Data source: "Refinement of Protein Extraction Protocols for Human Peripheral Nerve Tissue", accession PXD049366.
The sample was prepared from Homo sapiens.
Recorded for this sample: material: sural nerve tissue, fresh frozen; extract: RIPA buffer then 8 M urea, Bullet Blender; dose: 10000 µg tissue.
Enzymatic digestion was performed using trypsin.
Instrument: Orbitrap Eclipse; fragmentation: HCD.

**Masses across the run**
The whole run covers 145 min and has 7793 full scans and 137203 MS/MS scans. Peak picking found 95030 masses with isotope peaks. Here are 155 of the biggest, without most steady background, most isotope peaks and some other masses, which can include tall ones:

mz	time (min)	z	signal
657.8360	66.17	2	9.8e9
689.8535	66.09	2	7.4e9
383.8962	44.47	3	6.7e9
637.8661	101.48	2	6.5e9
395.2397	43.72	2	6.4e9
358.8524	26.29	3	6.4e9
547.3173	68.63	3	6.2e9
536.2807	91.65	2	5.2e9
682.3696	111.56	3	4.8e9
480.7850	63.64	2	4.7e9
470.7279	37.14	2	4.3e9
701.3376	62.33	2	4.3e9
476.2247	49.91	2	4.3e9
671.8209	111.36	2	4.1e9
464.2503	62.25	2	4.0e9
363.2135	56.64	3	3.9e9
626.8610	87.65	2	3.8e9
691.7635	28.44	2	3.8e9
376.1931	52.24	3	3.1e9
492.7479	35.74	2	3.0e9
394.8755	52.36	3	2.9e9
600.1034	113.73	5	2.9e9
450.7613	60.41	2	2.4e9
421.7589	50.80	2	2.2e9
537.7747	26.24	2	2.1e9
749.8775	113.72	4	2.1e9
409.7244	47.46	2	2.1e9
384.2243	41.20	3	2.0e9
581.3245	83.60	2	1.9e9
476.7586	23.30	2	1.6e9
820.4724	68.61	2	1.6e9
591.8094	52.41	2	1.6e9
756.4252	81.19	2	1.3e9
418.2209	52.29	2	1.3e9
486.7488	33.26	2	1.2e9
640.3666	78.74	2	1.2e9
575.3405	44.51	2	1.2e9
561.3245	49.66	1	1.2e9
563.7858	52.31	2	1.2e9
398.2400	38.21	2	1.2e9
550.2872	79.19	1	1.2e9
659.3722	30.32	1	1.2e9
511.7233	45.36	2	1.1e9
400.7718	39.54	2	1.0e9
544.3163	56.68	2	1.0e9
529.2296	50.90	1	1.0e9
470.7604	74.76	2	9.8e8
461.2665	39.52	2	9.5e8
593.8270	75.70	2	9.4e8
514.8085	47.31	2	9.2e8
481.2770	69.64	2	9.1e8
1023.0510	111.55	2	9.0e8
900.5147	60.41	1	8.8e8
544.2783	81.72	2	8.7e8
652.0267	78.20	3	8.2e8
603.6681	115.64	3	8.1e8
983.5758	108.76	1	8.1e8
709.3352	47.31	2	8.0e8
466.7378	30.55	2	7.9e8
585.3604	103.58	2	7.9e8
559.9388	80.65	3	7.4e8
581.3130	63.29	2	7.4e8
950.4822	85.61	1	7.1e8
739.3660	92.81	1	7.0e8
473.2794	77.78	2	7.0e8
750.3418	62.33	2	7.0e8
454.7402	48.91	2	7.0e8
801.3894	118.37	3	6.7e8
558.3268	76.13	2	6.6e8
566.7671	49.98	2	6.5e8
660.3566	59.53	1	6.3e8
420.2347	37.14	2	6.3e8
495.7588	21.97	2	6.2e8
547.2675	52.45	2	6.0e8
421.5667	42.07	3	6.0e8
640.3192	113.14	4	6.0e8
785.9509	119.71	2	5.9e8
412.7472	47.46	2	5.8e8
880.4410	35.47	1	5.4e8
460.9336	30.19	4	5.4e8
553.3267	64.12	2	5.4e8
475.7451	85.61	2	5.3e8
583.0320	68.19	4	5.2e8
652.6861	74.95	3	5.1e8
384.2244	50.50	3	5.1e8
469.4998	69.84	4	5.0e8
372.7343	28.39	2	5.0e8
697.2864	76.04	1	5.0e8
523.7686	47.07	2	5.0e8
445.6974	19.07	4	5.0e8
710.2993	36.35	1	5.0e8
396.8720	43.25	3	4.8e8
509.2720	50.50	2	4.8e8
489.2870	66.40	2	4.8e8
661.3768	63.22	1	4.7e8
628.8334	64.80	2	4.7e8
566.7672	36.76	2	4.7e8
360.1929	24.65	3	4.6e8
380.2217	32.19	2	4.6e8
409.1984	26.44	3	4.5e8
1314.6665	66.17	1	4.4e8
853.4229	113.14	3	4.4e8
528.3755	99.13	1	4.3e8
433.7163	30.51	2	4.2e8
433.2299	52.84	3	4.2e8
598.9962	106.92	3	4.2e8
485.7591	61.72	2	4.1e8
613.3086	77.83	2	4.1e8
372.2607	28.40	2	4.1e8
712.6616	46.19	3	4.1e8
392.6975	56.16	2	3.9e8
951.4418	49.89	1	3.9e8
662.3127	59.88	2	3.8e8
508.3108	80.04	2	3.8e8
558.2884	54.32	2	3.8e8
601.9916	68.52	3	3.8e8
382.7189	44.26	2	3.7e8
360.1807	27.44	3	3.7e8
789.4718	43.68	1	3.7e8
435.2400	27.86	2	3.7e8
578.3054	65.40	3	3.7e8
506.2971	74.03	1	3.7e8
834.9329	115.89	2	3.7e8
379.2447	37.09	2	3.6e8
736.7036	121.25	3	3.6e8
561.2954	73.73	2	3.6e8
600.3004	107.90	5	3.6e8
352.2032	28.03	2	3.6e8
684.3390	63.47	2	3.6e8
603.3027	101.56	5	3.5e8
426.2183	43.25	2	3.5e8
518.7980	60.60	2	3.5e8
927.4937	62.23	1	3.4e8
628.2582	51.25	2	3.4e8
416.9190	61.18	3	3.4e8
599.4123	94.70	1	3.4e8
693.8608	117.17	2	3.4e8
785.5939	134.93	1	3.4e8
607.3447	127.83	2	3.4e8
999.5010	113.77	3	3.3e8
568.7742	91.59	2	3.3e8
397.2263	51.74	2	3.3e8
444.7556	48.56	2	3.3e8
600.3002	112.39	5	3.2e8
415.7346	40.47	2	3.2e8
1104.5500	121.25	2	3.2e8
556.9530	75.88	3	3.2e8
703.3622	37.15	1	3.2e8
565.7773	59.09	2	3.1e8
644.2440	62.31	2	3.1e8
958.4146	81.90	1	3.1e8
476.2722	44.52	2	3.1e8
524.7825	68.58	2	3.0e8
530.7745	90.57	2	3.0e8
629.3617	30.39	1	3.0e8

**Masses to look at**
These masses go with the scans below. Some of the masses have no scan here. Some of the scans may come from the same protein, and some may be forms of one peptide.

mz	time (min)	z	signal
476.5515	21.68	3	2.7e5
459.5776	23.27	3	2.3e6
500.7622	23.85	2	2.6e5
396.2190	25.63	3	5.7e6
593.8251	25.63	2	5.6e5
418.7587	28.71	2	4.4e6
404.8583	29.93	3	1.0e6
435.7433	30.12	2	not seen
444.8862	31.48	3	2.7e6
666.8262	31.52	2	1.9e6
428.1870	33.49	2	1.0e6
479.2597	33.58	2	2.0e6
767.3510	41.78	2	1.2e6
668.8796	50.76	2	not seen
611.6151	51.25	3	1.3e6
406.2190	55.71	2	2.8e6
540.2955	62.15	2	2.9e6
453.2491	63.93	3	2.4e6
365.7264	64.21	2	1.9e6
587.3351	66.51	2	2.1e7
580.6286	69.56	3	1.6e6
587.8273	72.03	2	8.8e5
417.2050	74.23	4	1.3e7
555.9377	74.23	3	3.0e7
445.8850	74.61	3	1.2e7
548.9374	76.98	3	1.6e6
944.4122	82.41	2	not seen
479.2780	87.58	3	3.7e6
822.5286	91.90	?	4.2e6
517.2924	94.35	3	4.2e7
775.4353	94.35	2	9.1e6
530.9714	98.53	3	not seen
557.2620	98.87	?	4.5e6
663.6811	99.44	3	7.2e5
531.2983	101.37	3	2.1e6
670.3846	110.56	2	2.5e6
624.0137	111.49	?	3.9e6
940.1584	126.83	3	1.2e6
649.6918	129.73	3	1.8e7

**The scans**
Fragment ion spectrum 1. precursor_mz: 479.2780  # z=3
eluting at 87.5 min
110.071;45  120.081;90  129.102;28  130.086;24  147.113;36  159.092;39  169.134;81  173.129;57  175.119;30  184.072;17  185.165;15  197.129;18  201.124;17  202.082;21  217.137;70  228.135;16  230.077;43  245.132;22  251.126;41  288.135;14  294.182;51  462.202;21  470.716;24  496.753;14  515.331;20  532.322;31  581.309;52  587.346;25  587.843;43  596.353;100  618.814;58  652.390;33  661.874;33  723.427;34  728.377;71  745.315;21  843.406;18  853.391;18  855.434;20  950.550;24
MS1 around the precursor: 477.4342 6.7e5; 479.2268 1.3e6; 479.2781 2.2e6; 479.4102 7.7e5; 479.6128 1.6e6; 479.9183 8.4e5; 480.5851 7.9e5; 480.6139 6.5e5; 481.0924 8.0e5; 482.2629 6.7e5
Candidate: LMQLNLAHNILR, probability 0.99
Protein: Prolargin (PRELP, P51888)
Fragment annotation:
ion	m/z
y1	175.119
y4	515.331
y5	652.390
y6	723.427
y8	950.550
y9(2+)	532.322
y10(2+)	596.353
y11(2+)	661.874
b2	245.132
y10-17(2+)	587.843
a2	217.137
immonium H	110.071

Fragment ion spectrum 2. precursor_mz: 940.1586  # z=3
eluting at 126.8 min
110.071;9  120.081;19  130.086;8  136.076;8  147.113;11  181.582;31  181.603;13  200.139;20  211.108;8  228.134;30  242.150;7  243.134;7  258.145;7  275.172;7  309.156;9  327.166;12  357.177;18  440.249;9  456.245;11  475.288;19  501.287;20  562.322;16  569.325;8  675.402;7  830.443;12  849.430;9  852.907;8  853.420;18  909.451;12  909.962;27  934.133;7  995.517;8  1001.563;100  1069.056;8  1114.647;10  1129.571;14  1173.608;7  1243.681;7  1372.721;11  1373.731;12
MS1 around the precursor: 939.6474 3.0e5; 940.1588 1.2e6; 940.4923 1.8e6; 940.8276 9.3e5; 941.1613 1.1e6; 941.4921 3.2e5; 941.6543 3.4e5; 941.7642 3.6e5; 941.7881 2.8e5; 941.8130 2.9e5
Candidate: NLEVLNFFNNQIEELPTQISSLQK, probability 0.99
Protein: Ras suppressor protein 1 (RSU1, Q15404)
Fragment annotation:
ion	m/z
y1	147.113
y2	275.172
y4	475.288
y5	562.322
y6	675.402
y9	1001.563
y9(2+)	501.287
y10	1114.647
y11	1243.681
y12	1372.721
b2	228.134
b3	357.177
b4	456.245
b5	569.325
b7	830.443
y1-17	130.086
y2-17	258.145
y20-17(2+)	1173.608
b2-17	211.108
a2	200.139
int. QI	242.150
int. LE	243.134
int. PTQ-18	309.156
int. PTQ	327.166
int. LPTQ	440.249
immonium F	120.081
y12 M+1	1373.731

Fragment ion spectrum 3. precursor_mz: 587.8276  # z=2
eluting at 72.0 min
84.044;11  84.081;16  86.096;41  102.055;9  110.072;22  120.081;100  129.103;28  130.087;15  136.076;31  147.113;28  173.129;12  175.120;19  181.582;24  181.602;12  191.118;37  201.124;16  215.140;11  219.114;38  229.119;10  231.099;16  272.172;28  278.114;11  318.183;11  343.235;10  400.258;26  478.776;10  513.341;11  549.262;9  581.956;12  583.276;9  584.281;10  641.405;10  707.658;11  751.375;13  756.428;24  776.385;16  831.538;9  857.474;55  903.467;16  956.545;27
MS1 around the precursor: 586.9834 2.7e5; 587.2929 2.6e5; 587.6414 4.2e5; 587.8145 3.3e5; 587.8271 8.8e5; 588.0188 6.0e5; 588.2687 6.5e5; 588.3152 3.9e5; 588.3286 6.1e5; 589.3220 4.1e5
Candidate: FAVTN(+0.98)QIGPVK, probability 0.95
Protein: Nidogen-2 (NID2, Q14112)
Fragment annotation:
ion	m/z
y1	147.113
y3	343.235
y4	400.258
y5	513.341
y6	641.405
y7	756.428
y8	857.474
y9	956.545
y9(2+)	478.776
b2	219.114
b3	318.183
y1-18	129.103
y1-17	130.087
a2	191.118
int. VT-28	173.129
int. VT	201.124
immonium Q-17	84.044
immonium K-17	84.081
immonium L/I	86.096
immonium F	120.081

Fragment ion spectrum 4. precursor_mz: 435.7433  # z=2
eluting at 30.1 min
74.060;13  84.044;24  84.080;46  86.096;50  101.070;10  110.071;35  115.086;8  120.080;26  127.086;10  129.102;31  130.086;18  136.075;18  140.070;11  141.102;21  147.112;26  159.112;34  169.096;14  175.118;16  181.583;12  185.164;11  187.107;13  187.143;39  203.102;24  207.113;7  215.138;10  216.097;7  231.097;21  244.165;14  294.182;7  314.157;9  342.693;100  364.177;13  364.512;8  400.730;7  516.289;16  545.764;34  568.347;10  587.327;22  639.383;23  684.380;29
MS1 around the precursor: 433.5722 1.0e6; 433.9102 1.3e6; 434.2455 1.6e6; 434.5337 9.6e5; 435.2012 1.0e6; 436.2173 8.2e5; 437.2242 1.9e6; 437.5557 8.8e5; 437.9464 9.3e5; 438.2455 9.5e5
Candidate: SVPAINNR, probability 0.95
Protein: Prolargin (PRELP, P51888)
Fragment annotation:
ion	m/z
y1	175.118
y4	516.289
y5	587.327
y6	684.380
y6(2+)	342.693
b2	187.107
b2-18	169.096
a2	159.112
immonium L/I	86.096

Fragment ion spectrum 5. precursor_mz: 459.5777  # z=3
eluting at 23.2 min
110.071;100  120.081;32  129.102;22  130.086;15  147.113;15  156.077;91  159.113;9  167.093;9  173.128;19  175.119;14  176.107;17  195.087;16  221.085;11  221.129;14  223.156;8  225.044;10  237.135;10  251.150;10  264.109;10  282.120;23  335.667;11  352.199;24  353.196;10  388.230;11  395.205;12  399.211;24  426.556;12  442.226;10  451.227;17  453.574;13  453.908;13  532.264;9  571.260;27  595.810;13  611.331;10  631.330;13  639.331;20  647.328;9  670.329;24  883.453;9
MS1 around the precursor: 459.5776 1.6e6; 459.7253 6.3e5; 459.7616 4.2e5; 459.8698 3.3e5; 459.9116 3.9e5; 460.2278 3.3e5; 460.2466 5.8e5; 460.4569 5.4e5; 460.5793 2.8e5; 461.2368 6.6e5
Candidate: VSGHLHVGHTPVH, probability 0.99
Protein: Nidogen-2 (NID2, Q14112)
Fragment annotation:
ion	m/z
y1	156.077
y3	352.199
y6	647.328
y8	883.453
y8(2+)	442.226
y11(2+)	595.810
y12(2+)	639.331
y12(3+)	426.556
b6	631.330
b12(2+)	611.331
y2-18	237.135
a2	159.113
precursor-18(3+)	453.574
precursor-17(3+)	453.908
int. GH-28	167.093
int. GH	195.087
int. HL-28	223.156
int. HL	251.150
int. SGH-18	264.109
int. SGH	282.120
int. SGHL	395.205
immonium H	110.071

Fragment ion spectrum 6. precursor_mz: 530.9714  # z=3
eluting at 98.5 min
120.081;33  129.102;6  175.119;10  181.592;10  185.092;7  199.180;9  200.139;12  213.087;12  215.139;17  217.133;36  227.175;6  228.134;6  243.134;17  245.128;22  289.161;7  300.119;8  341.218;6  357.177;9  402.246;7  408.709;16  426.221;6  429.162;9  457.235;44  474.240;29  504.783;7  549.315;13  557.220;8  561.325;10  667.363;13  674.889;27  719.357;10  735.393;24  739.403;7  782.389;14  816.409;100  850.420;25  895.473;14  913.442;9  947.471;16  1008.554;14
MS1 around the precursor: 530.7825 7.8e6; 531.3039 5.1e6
Candidate: LENLLLLDLQHNR, probability 0.99
Protein: Prolargin (PRELP, P51888)
Fragment annotation:
ion	m/z
y1	175.119
y2	289.161
y3	426.221
y5	667.363
y6	782.389
y7	895.473
y8	1008.554
y8(2+)	504.783
y9(2+)	561.325
y11(2+)	674.889
y12(2+)	739.403
b2	243.134
b3	357.177
a2	215.139
int. NLL	341.218
Likely interfering peptide: IPDWFLNR, 2+, precursor 530.78. Ions: y3 402.246, y4 549.315, y5 735.393, y6 850.420, y7 947.471

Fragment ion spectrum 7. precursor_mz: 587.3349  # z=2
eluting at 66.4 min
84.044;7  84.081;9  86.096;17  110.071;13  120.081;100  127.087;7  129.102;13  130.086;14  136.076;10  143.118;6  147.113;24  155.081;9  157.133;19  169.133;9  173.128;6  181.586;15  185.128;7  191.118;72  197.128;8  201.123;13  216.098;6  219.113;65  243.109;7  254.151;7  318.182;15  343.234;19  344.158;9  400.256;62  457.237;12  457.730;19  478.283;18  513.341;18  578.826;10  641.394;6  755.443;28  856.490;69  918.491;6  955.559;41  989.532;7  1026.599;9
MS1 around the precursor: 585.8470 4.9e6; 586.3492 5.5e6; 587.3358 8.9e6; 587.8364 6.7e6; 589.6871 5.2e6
Against scan 3, this peptide measures about 0.99 Da lighter. Recurring here: that scan's b2, b3, y1, y3, y4, y5 and y6. Shifted by that mass, divided by the ion's charge: scan 3's y7 to 755.443, y8 to 856.490, y9 to 955.559, y9(2+) to 478.283.
Candidate: FAVTNQIGPVK, probability 0.99
Protein: Nidogen-2 (NID2, Q14112)
Fragment annotation:
ion	m/z
y1	147.113
y3	343.234
y4	400.256
y5	513.341
y6	641.394
y7	755.443
y8	856.490
y9	955.559
y9(2+)	478.283
y10	1026.599
b2	219.113
b3	318.182
y1-18	129.102
y1-17	130.086
a2	191.118
precursor-17(2+)	578.826
int. GP-28	127.087
int. GP	155.081
int. PV-28	169.133
int. VT-28	173.128
int. PV	197.128
int. VT	201.123
int. TN	216.098
int. NQ	243.109
int. GPV	254.151
int. TNQ	344.158
immonium Q-17	84.044
immonium K-17	84.081
immonium L/I	86.096
immonium F	120.081

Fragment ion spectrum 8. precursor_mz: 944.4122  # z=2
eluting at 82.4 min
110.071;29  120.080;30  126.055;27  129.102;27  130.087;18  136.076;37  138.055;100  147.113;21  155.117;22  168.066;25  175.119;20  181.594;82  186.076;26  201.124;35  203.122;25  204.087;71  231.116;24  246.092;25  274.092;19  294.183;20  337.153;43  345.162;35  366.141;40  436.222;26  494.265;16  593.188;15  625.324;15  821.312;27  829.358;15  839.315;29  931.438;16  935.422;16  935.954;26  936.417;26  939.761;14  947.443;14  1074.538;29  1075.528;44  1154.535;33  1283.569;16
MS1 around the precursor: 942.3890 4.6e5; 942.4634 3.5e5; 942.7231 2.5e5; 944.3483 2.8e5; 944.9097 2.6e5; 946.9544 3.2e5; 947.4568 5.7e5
Candidate: VMNMEESNN(+0.98)GSLSAEFK, probability 0.80; else VMNMEESN(+0.98)NGSLSAEFK, probability 0.15
Too few site-determining ions to place the modification firmly.
Protein: Signal transducer and activator of transcription 3 (STAT3, P40763)
Fragment annotation under the best match:
ion	m/z
y1	147.113
y2	294.183
y4	494.265
y11	1154.535
y12	1283.569
y15(2+)	829.358
b2	231.116
b3	345.162
b7	821.312
y1-18	129.102
y1-17	130.087
y9-17	936.417
a2	203.122
precursor-18(2+)	935.422
immonium F	120.080

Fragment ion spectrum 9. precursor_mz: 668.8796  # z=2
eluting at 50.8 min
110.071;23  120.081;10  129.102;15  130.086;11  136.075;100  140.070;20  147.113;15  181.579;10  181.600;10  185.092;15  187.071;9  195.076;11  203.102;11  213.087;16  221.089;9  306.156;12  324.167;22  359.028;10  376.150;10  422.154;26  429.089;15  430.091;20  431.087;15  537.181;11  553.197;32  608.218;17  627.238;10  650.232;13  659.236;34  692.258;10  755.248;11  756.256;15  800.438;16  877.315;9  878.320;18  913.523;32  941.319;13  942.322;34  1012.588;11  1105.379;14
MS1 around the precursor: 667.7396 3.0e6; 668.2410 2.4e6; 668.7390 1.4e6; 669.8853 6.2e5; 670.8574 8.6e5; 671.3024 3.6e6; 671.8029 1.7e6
Candidate: none found

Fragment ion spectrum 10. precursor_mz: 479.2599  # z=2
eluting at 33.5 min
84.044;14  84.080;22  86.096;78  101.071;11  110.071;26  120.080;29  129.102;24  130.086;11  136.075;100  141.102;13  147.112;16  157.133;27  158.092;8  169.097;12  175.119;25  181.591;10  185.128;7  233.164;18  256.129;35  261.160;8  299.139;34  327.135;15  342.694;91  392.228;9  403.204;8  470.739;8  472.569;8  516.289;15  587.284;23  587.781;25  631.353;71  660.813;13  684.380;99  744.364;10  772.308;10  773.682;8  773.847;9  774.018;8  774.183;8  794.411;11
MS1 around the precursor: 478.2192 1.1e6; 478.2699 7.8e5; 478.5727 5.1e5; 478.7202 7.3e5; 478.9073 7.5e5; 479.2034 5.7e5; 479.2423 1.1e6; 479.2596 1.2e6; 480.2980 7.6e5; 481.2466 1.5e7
Relative to scan 4, the neutral mass is about 87.03 Da heavier. Shared peaks include that scan's y1, y4, y6 and y6(2+).
Candidate: SSVPAINNR, probability 0.99
Protein: Prolargin (PRELP, P51888)
Fragment annotation:
ion	m/z
y1	175.119
y3	403.204
y4	516.289
y6	684.380
y6(2+)	342.694
y7(2+)	392.228
y1-17	158.092
b3-18	256.129
immonium L/I	86.096

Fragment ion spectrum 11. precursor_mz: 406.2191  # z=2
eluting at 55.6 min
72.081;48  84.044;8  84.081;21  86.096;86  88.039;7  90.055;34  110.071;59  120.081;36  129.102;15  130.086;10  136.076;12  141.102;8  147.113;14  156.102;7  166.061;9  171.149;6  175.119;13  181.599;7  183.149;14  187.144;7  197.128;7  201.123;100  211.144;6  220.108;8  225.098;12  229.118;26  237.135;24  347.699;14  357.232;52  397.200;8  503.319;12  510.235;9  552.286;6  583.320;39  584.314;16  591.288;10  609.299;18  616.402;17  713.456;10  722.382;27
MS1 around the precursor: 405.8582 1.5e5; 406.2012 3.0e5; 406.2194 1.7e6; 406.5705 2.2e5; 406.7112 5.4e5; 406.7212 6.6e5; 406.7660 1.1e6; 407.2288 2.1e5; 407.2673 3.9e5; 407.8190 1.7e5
Candidate: DIVHSGLA, probability 0.90
Protein: Glutamate dehydrogenase 1, mitochondrial (GLUD1, P00367)
Fragment annotation:
ion	m/z
y1	90.055
y6	583.320
b2	229.118
b6	609.299
b7	722.382
b6-18	591.288
a1	88.039
a2	201.123
int. HS	225.098
int. VH	237.135
immonium V	72.081
immonium L/I	86.096
immonium H	110.071

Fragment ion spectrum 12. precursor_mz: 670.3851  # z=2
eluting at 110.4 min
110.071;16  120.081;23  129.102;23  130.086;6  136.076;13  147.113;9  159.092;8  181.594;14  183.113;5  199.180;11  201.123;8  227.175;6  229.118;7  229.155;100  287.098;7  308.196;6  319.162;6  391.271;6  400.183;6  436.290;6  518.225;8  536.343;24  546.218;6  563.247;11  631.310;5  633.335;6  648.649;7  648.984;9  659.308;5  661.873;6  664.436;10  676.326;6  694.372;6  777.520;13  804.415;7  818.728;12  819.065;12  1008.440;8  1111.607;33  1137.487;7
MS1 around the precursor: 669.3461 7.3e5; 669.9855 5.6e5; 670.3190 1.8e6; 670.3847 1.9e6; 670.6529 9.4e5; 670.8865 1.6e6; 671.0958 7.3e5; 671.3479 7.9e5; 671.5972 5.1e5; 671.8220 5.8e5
Candidate: LDGNYLKPPIPL, probability 0.99
Protein: Prolargin (PRELP, P51888)
Fragment annotation:
ion	m/z
y2	229.155
y5	536.343
y6	664.436
y7	777.520
b2	229.118
b4	400.183
b5	563.247
b6	676.326
b7	804.415
b10	1111.607
b5-17	546.218
b6-17	659.308
a2	201.123
precursor-17(2+)	661.873
int. DGN	287.098
int. PPI	308.196
int. LKPP	436.290
immonium Y	136.076

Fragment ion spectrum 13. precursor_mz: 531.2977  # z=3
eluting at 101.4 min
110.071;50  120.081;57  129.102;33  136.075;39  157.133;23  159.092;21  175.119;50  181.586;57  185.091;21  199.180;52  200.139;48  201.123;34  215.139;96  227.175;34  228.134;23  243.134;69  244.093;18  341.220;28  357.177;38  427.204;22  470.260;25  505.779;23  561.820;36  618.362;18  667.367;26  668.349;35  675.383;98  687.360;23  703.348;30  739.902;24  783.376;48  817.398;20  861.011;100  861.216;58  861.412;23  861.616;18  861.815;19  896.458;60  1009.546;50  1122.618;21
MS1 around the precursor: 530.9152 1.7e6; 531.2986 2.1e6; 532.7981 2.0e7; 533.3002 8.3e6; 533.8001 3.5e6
Against scan 6, the neutral mass is about 0.98 Da heavier. The peaks in common include that scan's b2, b3 and y1. Shifted by that mass: that scan's y3 to 427.204, y5 to 668.349, y6 to 783.376, y7 to 896.458, y8 to 1009.546.
Candidate: LENLLLLDLQHN(+0.98)R, probability 0.98
Protein: Prolargin (PRELP, P51888)
Fragment annotation:
ion	m/z
y1	175.119
y3	427.204
y5	668.349
y6	783.376
y7	896.458
y8	1009.546
y9	1122.618
y9(2+)	561.820
y10(2+)	618.362
y11(2+)	675.383
y12(2+)	739.902
b2	243.134
b3	357.177
b4	470.260
a2	215.139
int. LL-28	199.180
int. NL-28	200.139
int. LL	227.175
int. NL	228.134
int. EN	244.093
int. NLL	341.220
immonium H	110.071

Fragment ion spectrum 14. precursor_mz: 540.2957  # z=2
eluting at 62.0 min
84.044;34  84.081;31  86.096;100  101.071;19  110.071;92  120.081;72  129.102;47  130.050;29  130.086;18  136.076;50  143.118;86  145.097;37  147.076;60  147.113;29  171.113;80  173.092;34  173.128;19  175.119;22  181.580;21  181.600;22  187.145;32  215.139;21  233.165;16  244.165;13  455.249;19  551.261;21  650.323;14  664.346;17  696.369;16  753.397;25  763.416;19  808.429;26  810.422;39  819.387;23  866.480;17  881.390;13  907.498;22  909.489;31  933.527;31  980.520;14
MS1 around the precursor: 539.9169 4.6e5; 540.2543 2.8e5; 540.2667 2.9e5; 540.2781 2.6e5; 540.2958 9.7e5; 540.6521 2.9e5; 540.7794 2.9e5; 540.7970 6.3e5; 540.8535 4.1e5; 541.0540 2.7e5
Candidate: VAVNDAHLLQ, probability 0.99
Protein: Galectin-3 (LGALS3, P17931)
Fragment annotation:
ion	m/z
y1	147.076
y6	696.369
y7	810.422
y8	909.489
y8(2+)	455.249
y9	980.520
b2	171.113
b9	933.527
y1-17	130.050
a2	143.118
immonium Q-17	84.044
immonium L/I	86.096
immonium Q	101.071
immonium H	110.071

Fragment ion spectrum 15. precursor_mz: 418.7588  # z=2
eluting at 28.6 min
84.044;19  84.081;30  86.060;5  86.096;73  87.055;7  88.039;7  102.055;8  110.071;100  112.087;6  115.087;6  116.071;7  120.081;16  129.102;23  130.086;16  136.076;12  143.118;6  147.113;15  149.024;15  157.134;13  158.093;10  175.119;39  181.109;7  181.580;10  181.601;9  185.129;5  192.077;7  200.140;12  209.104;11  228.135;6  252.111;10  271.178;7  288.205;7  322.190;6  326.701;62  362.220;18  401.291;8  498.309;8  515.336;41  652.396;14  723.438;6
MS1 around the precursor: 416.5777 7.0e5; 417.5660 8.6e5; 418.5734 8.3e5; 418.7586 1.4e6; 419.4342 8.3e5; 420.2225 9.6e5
Against scan 1, the neutral mass is about 599.31 Da lighter. The peaks in common include that scan's y1, y4, y5 and y6. Shifted by that mass, divided by the ion's charge: that scan's y11(2+) to 362.220 (y6(2+) here).
Candidate: LAHNILR, probability 0.99
Protein: Prolargin (PRELP, P51888)
Fragment annotation:
ion	m/z
y1	175.119
y2	288.205
y3	401.291
y4	515.336
y5	652.396
y5(2+)	326.701
y6	723.438
y6(2+)	362.220
b2	185.129
b3	322.190
y1-17	158.093
y2-17	271.178
y4-17	498.309
a2	157.134
int. AH-28	181.109
int. NI-28	200.140
int. AH	209.104
int. NI	228.135
int. HN	252.111
immonium L/I	86.096
immonium N	87.055
immonium H	110.071
immonium R-17	112.087

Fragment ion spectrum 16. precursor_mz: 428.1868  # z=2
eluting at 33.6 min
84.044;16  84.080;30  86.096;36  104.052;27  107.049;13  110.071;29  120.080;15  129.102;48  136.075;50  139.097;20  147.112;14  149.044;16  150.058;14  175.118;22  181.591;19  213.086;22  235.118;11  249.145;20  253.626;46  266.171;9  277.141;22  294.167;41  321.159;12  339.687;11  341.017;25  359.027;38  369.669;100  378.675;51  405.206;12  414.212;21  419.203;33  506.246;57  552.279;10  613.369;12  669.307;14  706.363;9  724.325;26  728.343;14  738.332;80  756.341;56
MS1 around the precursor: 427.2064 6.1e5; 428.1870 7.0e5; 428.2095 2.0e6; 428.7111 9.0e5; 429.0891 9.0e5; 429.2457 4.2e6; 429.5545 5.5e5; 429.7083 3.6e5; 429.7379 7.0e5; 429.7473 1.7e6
Candidate: MGDYVDR, probability 0.50
Protein: Serine/threonine-protein phosphatase 2A catalytic subunit beta isoform (PPP2CB, P62714) (or a close relative), if the peptide is right
Fragment annotation:
ion	m/z
y1	175.118
y4	552.279
y6	724.325
immonium M	104.052
immonium Y	136.075

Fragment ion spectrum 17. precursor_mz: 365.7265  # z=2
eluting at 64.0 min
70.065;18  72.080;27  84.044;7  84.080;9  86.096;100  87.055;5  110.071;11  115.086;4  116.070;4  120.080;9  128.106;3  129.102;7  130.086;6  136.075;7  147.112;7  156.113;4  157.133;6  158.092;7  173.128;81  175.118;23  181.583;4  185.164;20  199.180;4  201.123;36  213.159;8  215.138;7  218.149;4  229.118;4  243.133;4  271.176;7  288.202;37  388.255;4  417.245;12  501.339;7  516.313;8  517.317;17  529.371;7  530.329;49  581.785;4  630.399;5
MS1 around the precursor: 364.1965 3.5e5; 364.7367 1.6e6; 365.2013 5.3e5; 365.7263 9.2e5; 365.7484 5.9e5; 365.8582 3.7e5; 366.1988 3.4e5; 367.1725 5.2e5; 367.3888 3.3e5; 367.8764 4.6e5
Candidate: SLIQAAK, probability 0.90
Protein: Catenin alpha-1 (CTNNA1, P35221) (or a close relative)
Fragment annotation:
ion	m/z
y1	147.112
y2	218.149
y4	417.245
y5	530.329
b2	201.123
y1-18	129.102
y1-17	130.086
y3-18	271.176
a2	173.128
immonium Q-17	84.044
immonium K-17	84.080
immonium L/I	86.096

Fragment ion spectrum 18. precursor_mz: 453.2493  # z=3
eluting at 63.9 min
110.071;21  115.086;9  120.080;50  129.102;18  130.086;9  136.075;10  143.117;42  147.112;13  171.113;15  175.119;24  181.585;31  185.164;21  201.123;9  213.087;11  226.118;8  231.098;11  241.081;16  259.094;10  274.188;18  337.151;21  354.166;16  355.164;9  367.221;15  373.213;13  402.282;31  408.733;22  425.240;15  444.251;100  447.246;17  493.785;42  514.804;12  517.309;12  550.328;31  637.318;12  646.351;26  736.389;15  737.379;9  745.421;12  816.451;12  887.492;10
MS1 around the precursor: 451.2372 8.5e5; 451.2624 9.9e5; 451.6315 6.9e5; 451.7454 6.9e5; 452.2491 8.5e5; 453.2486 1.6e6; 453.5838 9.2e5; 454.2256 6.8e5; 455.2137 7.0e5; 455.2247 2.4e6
Candidate: EELVAAVEDVRK, probability 0.99
Protein: Catenin alpha-1 (CTNNA1, P35221) (or a close relative)
Fragment annotation:
ion	m/z
y1	147.112
y3	402.282
y4	517.309
y5	646.351
y6	745.421
y6(2+)	373.213
y7	816.451
y7(2+)	408.733
y8	887.492
y8(2+)	444.251
y9(2+)	493.785
y10(2+)	550.328
y10(3+)	367.221
b2	259.094
y1-18	129.102
y1-17	130.086
b2-18	241.081
b3-18	354.166
a2	231.098
precursor-18(3+)	447.246
int. VA-28	143.117
int. VA	171.113

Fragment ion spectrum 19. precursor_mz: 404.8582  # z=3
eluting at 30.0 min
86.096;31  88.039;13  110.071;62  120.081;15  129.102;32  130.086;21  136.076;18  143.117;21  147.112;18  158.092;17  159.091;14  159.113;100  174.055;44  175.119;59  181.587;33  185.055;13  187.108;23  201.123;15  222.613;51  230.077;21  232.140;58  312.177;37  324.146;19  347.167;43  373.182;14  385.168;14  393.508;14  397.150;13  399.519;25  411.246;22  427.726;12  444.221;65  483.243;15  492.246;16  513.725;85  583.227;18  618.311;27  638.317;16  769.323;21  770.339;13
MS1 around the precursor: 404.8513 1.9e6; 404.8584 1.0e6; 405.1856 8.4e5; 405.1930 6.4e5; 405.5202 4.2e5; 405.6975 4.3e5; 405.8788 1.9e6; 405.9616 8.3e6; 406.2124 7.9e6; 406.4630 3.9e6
Candidate: DNEQSDLVHR, probability 0.99
Protein: 26S proteasome non-ATPase regulatory subunit 12 (PSMD12, O00232)
Fragment annotation:
ion	m/z
y1	175.119
y2	312.177
y3	411.246
y7(2+)	427.726
y8(2+)	492.246
b2	230.077
y1-17	158.092
y8-18(2+)	483.243
a1	88.039
immonium L/I	86.096
immonium H	110.071

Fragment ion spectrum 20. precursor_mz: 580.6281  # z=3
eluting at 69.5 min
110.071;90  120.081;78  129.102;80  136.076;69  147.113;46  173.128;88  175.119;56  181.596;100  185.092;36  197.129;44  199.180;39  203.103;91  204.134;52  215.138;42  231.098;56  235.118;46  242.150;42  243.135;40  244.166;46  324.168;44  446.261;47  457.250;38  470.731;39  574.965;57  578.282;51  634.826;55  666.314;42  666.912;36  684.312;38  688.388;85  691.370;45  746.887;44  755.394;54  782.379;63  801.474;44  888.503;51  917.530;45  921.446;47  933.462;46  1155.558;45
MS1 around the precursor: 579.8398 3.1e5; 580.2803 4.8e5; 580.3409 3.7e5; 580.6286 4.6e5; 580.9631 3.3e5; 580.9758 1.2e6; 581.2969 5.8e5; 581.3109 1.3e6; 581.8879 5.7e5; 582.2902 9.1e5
Candidate: TEQILPHFSTEGPQR, probability 0.99
Protein: Quinone oxidoreductase PIG3 (TP53I3, Q53FA7)
Fragment annotation:
ion	m/z
y1	175.119
y4	457.250
y8	921.446
y10	1155.558
y10(2+)	578.282
y11(2+)	634.826
y12(2+)	691.370
y13(2+)	755.394
b2	231.098
y13-17(2+)	746.887
a2	203.103
immonium H	110.071
immonium F	120.081

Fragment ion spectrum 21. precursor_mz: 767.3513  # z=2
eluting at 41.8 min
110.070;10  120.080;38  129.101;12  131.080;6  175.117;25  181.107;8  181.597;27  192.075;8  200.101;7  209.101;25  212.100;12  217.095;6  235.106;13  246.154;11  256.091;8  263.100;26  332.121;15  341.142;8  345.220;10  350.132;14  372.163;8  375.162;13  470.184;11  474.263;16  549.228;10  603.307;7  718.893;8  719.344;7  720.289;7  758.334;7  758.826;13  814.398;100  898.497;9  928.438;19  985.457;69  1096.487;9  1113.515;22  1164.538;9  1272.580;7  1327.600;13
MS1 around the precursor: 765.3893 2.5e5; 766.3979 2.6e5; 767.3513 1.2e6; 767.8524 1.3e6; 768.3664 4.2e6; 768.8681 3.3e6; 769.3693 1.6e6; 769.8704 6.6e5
Candidate: FDSAQGNPNEEVAR, probability 0.99
Protein: Folate receptor beta (FOLR2, P14207)
Fragment annotation:
ion	m/z
y1	175.117
y2	246.154
y3	345.220
y4	474.263
y5	603.307
y7	814.398
y8	928.438
y9	985.457
y10	1113.515
b2	263.100
b3	350.132
b5	549.228
b7	720.289
y10-17	1096.487
b3-18	332.121
a2	235.106
precursor-18(2+)	758.334
precursor-17(2+)	758.826
int. AQ	200.101
int. NP	212.100
int. PNE	341.142
int. PNEE	470.184
immonium F	120.080

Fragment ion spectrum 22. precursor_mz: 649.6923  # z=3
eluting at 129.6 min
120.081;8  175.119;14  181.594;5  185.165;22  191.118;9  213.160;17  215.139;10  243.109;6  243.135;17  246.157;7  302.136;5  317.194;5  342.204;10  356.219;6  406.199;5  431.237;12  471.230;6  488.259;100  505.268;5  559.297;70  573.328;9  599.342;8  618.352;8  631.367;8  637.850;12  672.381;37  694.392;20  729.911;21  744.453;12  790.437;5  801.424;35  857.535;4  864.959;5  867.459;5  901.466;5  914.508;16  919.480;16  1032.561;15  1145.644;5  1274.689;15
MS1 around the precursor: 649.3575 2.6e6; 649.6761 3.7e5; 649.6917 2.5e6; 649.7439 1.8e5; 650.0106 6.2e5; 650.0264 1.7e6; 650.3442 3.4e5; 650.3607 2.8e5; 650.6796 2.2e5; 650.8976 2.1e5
Candidate: QISRDYGVLLEGSGLALR, probability 0.40
Fragment annotation:
ion	m/z
y1	175.119
b8	919.480
b9	1032.561
b10	1145.644
b10(2+)	573.328
b11	1274.689
b11(2+)	637.850
b8-18	901.466

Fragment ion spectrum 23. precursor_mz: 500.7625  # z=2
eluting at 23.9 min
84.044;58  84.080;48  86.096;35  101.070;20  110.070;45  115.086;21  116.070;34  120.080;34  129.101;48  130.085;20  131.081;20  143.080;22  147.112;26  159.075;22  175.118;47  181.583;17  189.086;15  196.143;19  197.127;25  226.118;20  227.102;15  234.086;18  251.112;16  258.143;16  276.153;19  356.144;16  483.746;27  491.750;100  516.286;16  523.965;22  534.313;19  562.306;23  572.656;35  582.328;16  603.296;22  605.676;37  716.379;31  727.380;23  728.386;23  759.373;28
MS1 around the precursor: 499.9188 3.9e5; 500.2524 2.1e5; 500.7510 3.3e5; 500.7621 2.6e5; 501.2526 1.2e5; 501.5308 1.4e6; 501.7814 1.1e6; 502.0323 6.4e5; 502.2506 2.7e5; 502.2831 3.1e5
Candidate: QLNENQVR, probability 0.90
Protein: Serine/threonine-protein phosphatase 2A catalytic subunit beta isoform (PPP2CB, P62714)
Fragment annotation:
ion	m/z
y1	175.118
y4	516.286
y6	759.373
a1	101.070
precursor-18(2+)	491.750
immonium E-18	84.044
immonium L/I	86.096

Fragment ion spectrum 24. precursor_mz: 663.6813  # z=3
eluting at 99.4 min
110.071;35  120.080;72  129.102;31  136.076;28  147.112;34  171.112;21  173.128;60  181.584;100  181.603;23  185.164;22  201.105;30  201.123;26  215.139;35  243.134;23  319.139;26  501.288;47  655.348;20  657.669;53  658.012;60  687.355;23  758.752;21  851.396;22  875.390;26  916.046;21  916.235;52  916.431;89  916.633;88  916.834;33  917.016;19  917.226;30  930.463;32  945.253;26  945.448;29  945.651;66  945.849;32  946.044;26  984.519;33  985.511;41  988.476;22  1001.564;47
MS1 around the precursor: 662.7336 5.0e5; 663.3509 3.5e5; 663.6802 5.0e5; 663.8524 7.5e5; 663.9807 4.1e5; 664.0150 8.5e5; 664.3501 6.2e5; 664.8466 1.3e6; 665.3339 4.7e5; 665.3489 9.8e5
Candidate: FNNQIEELPTQISSLQK, probability 0.40
Protein: Ras suppressor protein 1 (RSU1, Q15404), if the peptide is right
Fragment annotation:
ion	m/z
y1	147.112
y9	1001.564
y9(2+)	501.288
b7	875.390
b8	988.476
y1-18	129.102
precursor-17(3+)	658.012
immonium F	120.080

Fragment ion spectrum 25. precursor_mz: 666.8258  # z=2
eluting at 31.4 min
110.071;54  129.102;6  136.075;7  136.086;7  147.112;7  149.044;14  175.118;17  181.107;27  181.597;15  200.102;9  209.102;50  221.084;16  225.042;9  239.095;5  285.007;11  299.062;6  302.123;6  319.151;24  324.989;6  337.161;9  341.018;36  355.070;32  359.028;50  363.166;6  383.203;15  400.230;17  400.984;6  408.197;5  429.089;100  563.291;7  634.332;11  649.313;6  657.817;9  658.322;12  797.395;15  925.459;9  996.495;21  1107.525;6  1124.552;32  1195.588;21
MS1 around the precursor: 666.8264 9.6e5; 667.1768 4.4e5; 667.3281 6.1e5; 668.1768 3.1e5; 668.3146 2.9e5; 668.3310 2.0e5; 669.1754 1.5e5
Candidate: HAQAQYAYPGAR, probability 0.99
Protein: Nidogen-2 (NID2, Q14112)
Fragment annotation:
ion	m/z
y1	175.118
y4	400.230
y5	563.291
y6	634.332
y7	797.395
y8	925.459
y9	996.495
y10	1124.552
y11	1195.588
b2	209.102
b3	337.161
b4	408.197
y4-17	383.203
y10-17	1107.525
b3-18	319.151
a2	181.107
precursor-18(2+)	657.817
precursor-17(2+)	658.322
int. AQ	200.102
int. AQY	363.166
immonium H	110.071
immonium Y	136.075

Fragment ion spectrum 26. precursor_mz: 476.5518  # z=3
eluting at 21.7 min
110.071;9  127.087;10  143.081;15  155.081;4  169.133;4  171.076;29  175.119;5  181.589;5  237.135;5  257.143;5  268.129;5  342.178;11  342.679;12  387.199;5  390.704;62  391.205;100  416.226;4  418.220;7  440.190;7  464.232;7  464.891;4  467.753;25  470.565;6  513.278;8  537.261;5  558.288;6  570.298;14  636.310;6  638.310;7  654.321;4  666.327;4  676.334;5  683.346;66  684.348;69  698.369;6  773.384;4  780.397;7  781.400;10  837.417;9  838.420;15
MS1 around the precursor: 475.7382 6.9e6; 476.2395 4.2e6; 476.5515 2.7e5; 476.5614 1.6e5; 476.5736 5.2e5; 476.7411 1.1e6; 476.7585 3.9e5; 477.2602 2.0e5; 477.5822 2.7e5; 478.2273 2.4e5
Candidate: HYSDSTVTSTSSR, probability 0.55
Protein: Nidogen-2 (NID2, Q14112), if the peptide is right
Fragment annotation:
ion	m/z
y1	175.119
y5	537.261
y6	638.310
y8	838.420
immonium H	110.071

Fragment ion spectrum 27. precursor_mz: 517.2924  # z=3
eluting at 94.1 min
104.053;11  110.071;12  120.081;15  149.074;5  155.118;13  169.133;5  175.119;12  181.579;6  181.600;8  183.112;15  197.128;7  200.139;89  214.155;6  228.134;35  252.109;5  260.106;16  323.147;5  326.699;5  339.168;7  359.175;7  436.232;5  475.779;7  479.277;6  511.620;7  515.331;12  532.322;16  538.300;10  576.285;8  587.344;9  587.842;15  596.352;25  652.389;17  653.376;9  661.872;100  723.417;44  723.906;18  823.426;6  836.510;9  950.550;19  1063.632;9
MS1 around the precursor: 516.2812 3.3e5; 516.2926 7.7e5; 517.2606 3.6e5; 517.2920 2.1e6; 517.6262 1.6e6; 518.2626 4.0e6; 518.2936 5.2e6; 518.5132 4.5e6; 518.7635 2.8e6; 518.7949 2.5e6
Compared with scan 1, the neutral mass is about 114.04 Da heavier. Shared peaks include scan 1's y1, y4, y5, y8, y9(2+), y10(2+) and y11(2+). Shifted by that mass: scan 1's b2 to 359.175 (b3 here).
Candidate: NLMQLNLAHNILR, probability 0.99
Protein: Prolargin (PRELP, P51888)
Fragment annotation:
ion	m/z
y1	175.119
y4	515.331
y5	652.389
y5(2+)	326.699
y7	836.510
y8	950.550
y8(2+)	475.779
y9	1063.632
y9(2+)	532.322
y10(2+)	596.352
y11(2+)	661.872
y12(3+)	479.277
b2	228.134
b3	359.175
y10-17(2+)	587.842
a2	200.139
precursor-17(3+)	511.620
int. HN	252.109
int. MQ	260.106
int. AHN	323.147
int. NLAH	436.232
immonium M	104.053
immonium H	110.071

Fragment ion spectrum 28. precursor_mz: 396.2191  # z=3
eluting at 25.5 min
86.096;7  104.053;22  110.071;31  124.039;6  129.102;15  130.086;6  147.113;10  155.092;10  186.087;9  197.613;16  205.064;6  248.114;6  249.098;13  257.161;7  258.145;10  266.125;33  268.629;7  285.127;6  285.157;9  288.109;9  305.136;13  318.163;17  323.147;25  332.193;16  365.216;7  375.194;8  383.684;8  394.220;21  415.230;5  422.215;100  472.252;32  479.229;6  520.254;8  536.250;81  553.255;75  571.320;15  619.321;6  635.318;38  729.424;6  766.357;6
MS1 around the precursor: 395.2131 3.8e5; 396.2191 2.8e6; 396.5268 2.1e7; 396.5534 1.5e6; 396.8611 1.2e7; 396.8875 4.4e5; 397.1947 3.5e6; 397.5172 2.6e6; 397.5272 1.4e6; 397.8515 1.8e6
Candidate: QKHELKM(+15.99)QK at M+1, probability 0.98
Protein: Rho guanine nucleotide exchange factor 10 (ARHGEF10, O15013)
Fragment annotation:
ion	m/z
y1	147.113
y5(2+)	332.193
b2	257.161
b3	394.220
b3(2+)	197.613
y1-18	129.102
y1-17	130.086
y2-17	258.145
b5-17	619.321
immonium L/I	86.096
immonium M	104.053
immonium H	110.071

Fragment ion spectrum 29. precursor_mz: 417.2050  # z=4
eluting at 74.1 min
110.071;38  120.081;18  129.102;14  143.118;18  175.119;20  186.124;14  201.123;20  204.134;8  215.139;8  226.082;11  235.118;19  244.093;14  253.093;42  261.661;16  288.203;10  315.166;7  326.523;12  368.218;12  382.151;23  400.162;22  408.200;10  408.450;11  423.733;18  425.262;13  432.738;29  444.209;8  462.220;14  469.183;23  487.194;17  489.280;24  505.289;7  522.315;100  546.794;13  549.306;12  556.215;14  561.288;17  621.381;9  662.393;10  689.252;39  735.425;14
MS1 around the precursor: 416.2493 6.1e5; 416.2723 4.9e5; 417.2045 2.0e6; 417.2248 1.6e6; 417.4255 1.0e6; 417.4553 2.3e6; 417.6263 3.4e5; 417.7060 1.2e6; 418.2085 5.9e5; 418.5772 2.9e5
Candidate: HDFSSDLENVPHLR, probability 0.99
Protein: Prolargin (PRELP, P51888)
Fragment annotation:
ion	m/z
y1	175.119
y2	288.203
y3	425.262
y4	522.315
y4(2+)	261.661
y5	621.381
y6	735.425
y6(2+)	368.218
y7(2+)	432.738
y8(2+)	489.280
y8(3+)	326.523
y9(2+)	546.794
b2	253.093
b3	400.162
b4	487.194
b6	689.252
y4-17	505.289
y7-18(2+)	423.733
b3-18	382.151
b4-18	469.183
b5-18	556.215
int. EN-18	226.082
int. PH	235.118
int. EN	244.093
immonium H	110.071
immonium F	120.081

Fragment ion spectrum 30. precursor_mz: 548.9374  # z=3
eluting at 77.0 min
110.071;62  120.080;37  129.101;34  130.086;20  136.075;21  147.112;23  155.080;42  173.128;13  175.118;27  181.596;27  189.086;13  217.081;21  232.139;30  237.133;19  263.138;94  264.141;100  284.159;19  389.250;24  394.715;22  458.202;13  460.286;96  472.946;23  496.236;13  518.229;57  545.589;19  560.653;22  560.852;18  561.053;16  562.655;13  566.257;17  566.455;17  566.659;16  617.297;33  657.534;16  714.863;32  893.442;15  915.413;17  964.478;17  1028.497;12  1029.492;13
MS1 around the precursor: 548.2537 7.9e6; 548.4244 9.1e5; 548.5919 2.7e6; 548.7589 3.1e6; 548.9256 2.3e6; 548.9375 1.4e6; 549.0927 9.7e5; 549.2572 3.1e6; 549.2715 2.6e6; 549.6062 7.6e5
Candidate: TDVDLHAYIVGNDGR, probability 0.99
Protein: Nidogen-2 (NID2, Q14112)
Fragment annotation:
ion	m/z
y1	175.118
y2	232.139
y5	518.229
y6	617.297
y8	893.442
y9	964.478
y13(2+)	714.863
b2	217.081
b8	915.413
b9	1028.497
a2	189.086
immonium H	110.071
immonium Y	136.075
b9 M+1	1029.492

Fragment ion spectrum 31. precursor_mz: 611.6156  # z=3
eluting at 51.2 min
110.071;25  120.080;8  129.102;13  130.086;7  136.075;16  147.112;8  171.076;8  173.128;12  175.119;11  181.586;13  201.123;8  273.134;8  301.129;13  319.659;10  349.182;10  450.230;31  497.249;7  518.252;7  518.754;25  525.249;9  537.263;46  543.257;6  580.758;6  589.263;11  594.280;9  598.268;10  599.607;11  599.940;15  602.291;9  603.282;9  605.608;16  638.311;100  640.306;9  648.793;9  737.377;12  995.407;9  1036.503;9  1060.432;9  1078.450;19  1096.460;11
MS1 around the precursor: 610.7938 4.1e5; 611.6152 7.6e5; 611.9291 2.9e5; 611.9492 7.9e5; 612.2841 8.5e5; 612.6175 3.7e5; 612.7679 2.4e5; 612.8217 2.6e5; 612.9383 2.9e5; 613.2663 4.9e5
Candidate: ELYHYSDSTVTSTSSR, probability 0.99
Protein: Nidogen-2 (NID2, Q14112)
Fragment annotation:
ion	m/z
y1	175.119
y3	349.182
y4	450.230
y5	537.263
y6	638.311
y6(2+)	319.659
y7	737.377
b4	543.257
b8	995.407
b9	1096.460
b10(2+)	598.268
b11(2+)	648.793
b4-18	525.249
b9-18	1078.450
b10-18(2+)	589.263
precursor-18(3+)	605.608
int. TV-28	173.128
int. TV	201.123
int. YH-28	273.134
int. YH	301.129
immonium H	110.071
immonium Y	136.075

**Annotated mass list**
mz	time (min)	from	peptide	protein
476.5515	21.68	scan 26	HYSDSTVTSTSSR (uncertain)	NID2, if the peptide is right
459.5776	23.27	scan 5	VSGHLHVGHTPVH	NID2
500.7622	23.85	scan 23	QLNENQVR	PPP2CB
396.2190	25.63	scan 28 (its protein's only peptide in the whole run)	QKHELKM(+15.99)QK at M+1	ARHGEF10 (rests on one peptide)
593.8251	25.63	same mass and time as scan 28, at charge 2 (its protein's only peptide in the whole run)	QKHELKM(+15.99)QK at M+1	ARHGEF10 (rests on one peptide)
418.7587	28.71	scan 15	LAHNILR	PRELP
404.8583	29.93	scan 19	DNEQSDLVHR	PSMD12
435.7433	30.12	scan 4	SVPAINNR	PRELP
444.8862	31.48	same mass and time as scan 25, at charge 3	HAQAQYAYPGAR	NID2
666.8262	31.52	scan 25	HAQAQYAYPGAR	NID2
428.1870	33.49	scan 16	MGDYVDR (only a guess)	PPP2CB (or a close relative), if the peptide is right
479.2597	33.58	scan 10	SSVPAINNR	PRELP
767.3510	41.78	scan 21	FDSAQGNPNEEVAR	FOLR2
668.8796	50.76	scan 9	unassigned	-
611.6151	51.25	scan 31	ELYHYSDSTVTSTSSR	NID2
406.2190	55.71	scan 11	DIVHSGLA	GLUD1
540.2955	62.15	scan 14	VAVNDAHLLQ	LGALS3
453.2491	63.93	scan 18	EELVAAVEDVRK	CTNNA1 (or a close relative)
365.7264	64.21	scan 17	SLIQAAK	CTNNA1 (or a close relative)
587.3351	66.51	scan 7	FAVTNQIGPVK	NID2
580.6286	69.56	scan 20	TEQILPHFSTEGPQR	TP53I3
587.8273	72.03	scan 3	FAVTN(+0.98)QIGPVK	NID2
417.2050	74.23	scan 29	HDFSSDLENVPHLR	PRELP
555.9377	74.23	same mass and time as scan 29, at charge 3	HDFSSDLENVPHLR	PRELP
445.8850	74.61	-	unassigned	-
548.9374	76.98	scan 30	TDVDLHAYIVGNDGR	NID2
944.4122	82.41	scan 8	VMNMEESNN(+0.98)GSLSAEFK (site uncertain)	STAT3
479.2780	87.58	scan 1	LMQLNLAHNILR	PRELP
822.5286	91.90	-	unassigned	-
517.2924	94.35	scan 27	NLMQLNLAHNILR	PRELP
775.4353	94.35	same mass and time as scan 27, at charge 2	NLMQLNLAHNILR	PRELP
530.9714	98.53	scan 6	LENLLLLDLQHNR	PRELP
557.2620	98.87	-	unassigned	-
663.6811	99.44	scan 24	FNNQIEELPTQISSLQK (only a guess)	RSU1, if the peptide is right
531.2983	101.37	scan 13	LENLLLLDLQHN(+0.98)R	PRELP
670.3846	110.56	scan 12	LDGNYLKPPIPL	PRELP
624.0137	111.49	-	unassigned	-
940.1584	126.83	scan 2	NLEVLNFFNNQIEELPTQISSLQK	RSU1
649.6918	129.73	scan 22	QISRDYGVLLEGSGLALR (only a guess)	-

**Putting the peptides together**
- Scans 1, 4, 6, 10, 12, 13, 15, 27 and 29: 8 peptides of Prolargin (PRELP, P51888). These scans cover residues 194-206, 222-234, 304-312, 340-353 and 357-368 of its 382 residues.
- Scans 3, 5, 7, 25, 30 and 31: 5 peptides of Nidogen-2 (NID2, Q14112). These scans cover residues 536-548, 550-564, 668-683, 742-752 and 946-957 of its 1375 residues. Scan 26 may belong here too.
- Scans 17 and 18: 2 peptides of Catenin alpha-1 (CTNNA1, P35221). These scans cover residues 88-99 and 817-823 of its 906 residues. Each could also come from a close relative.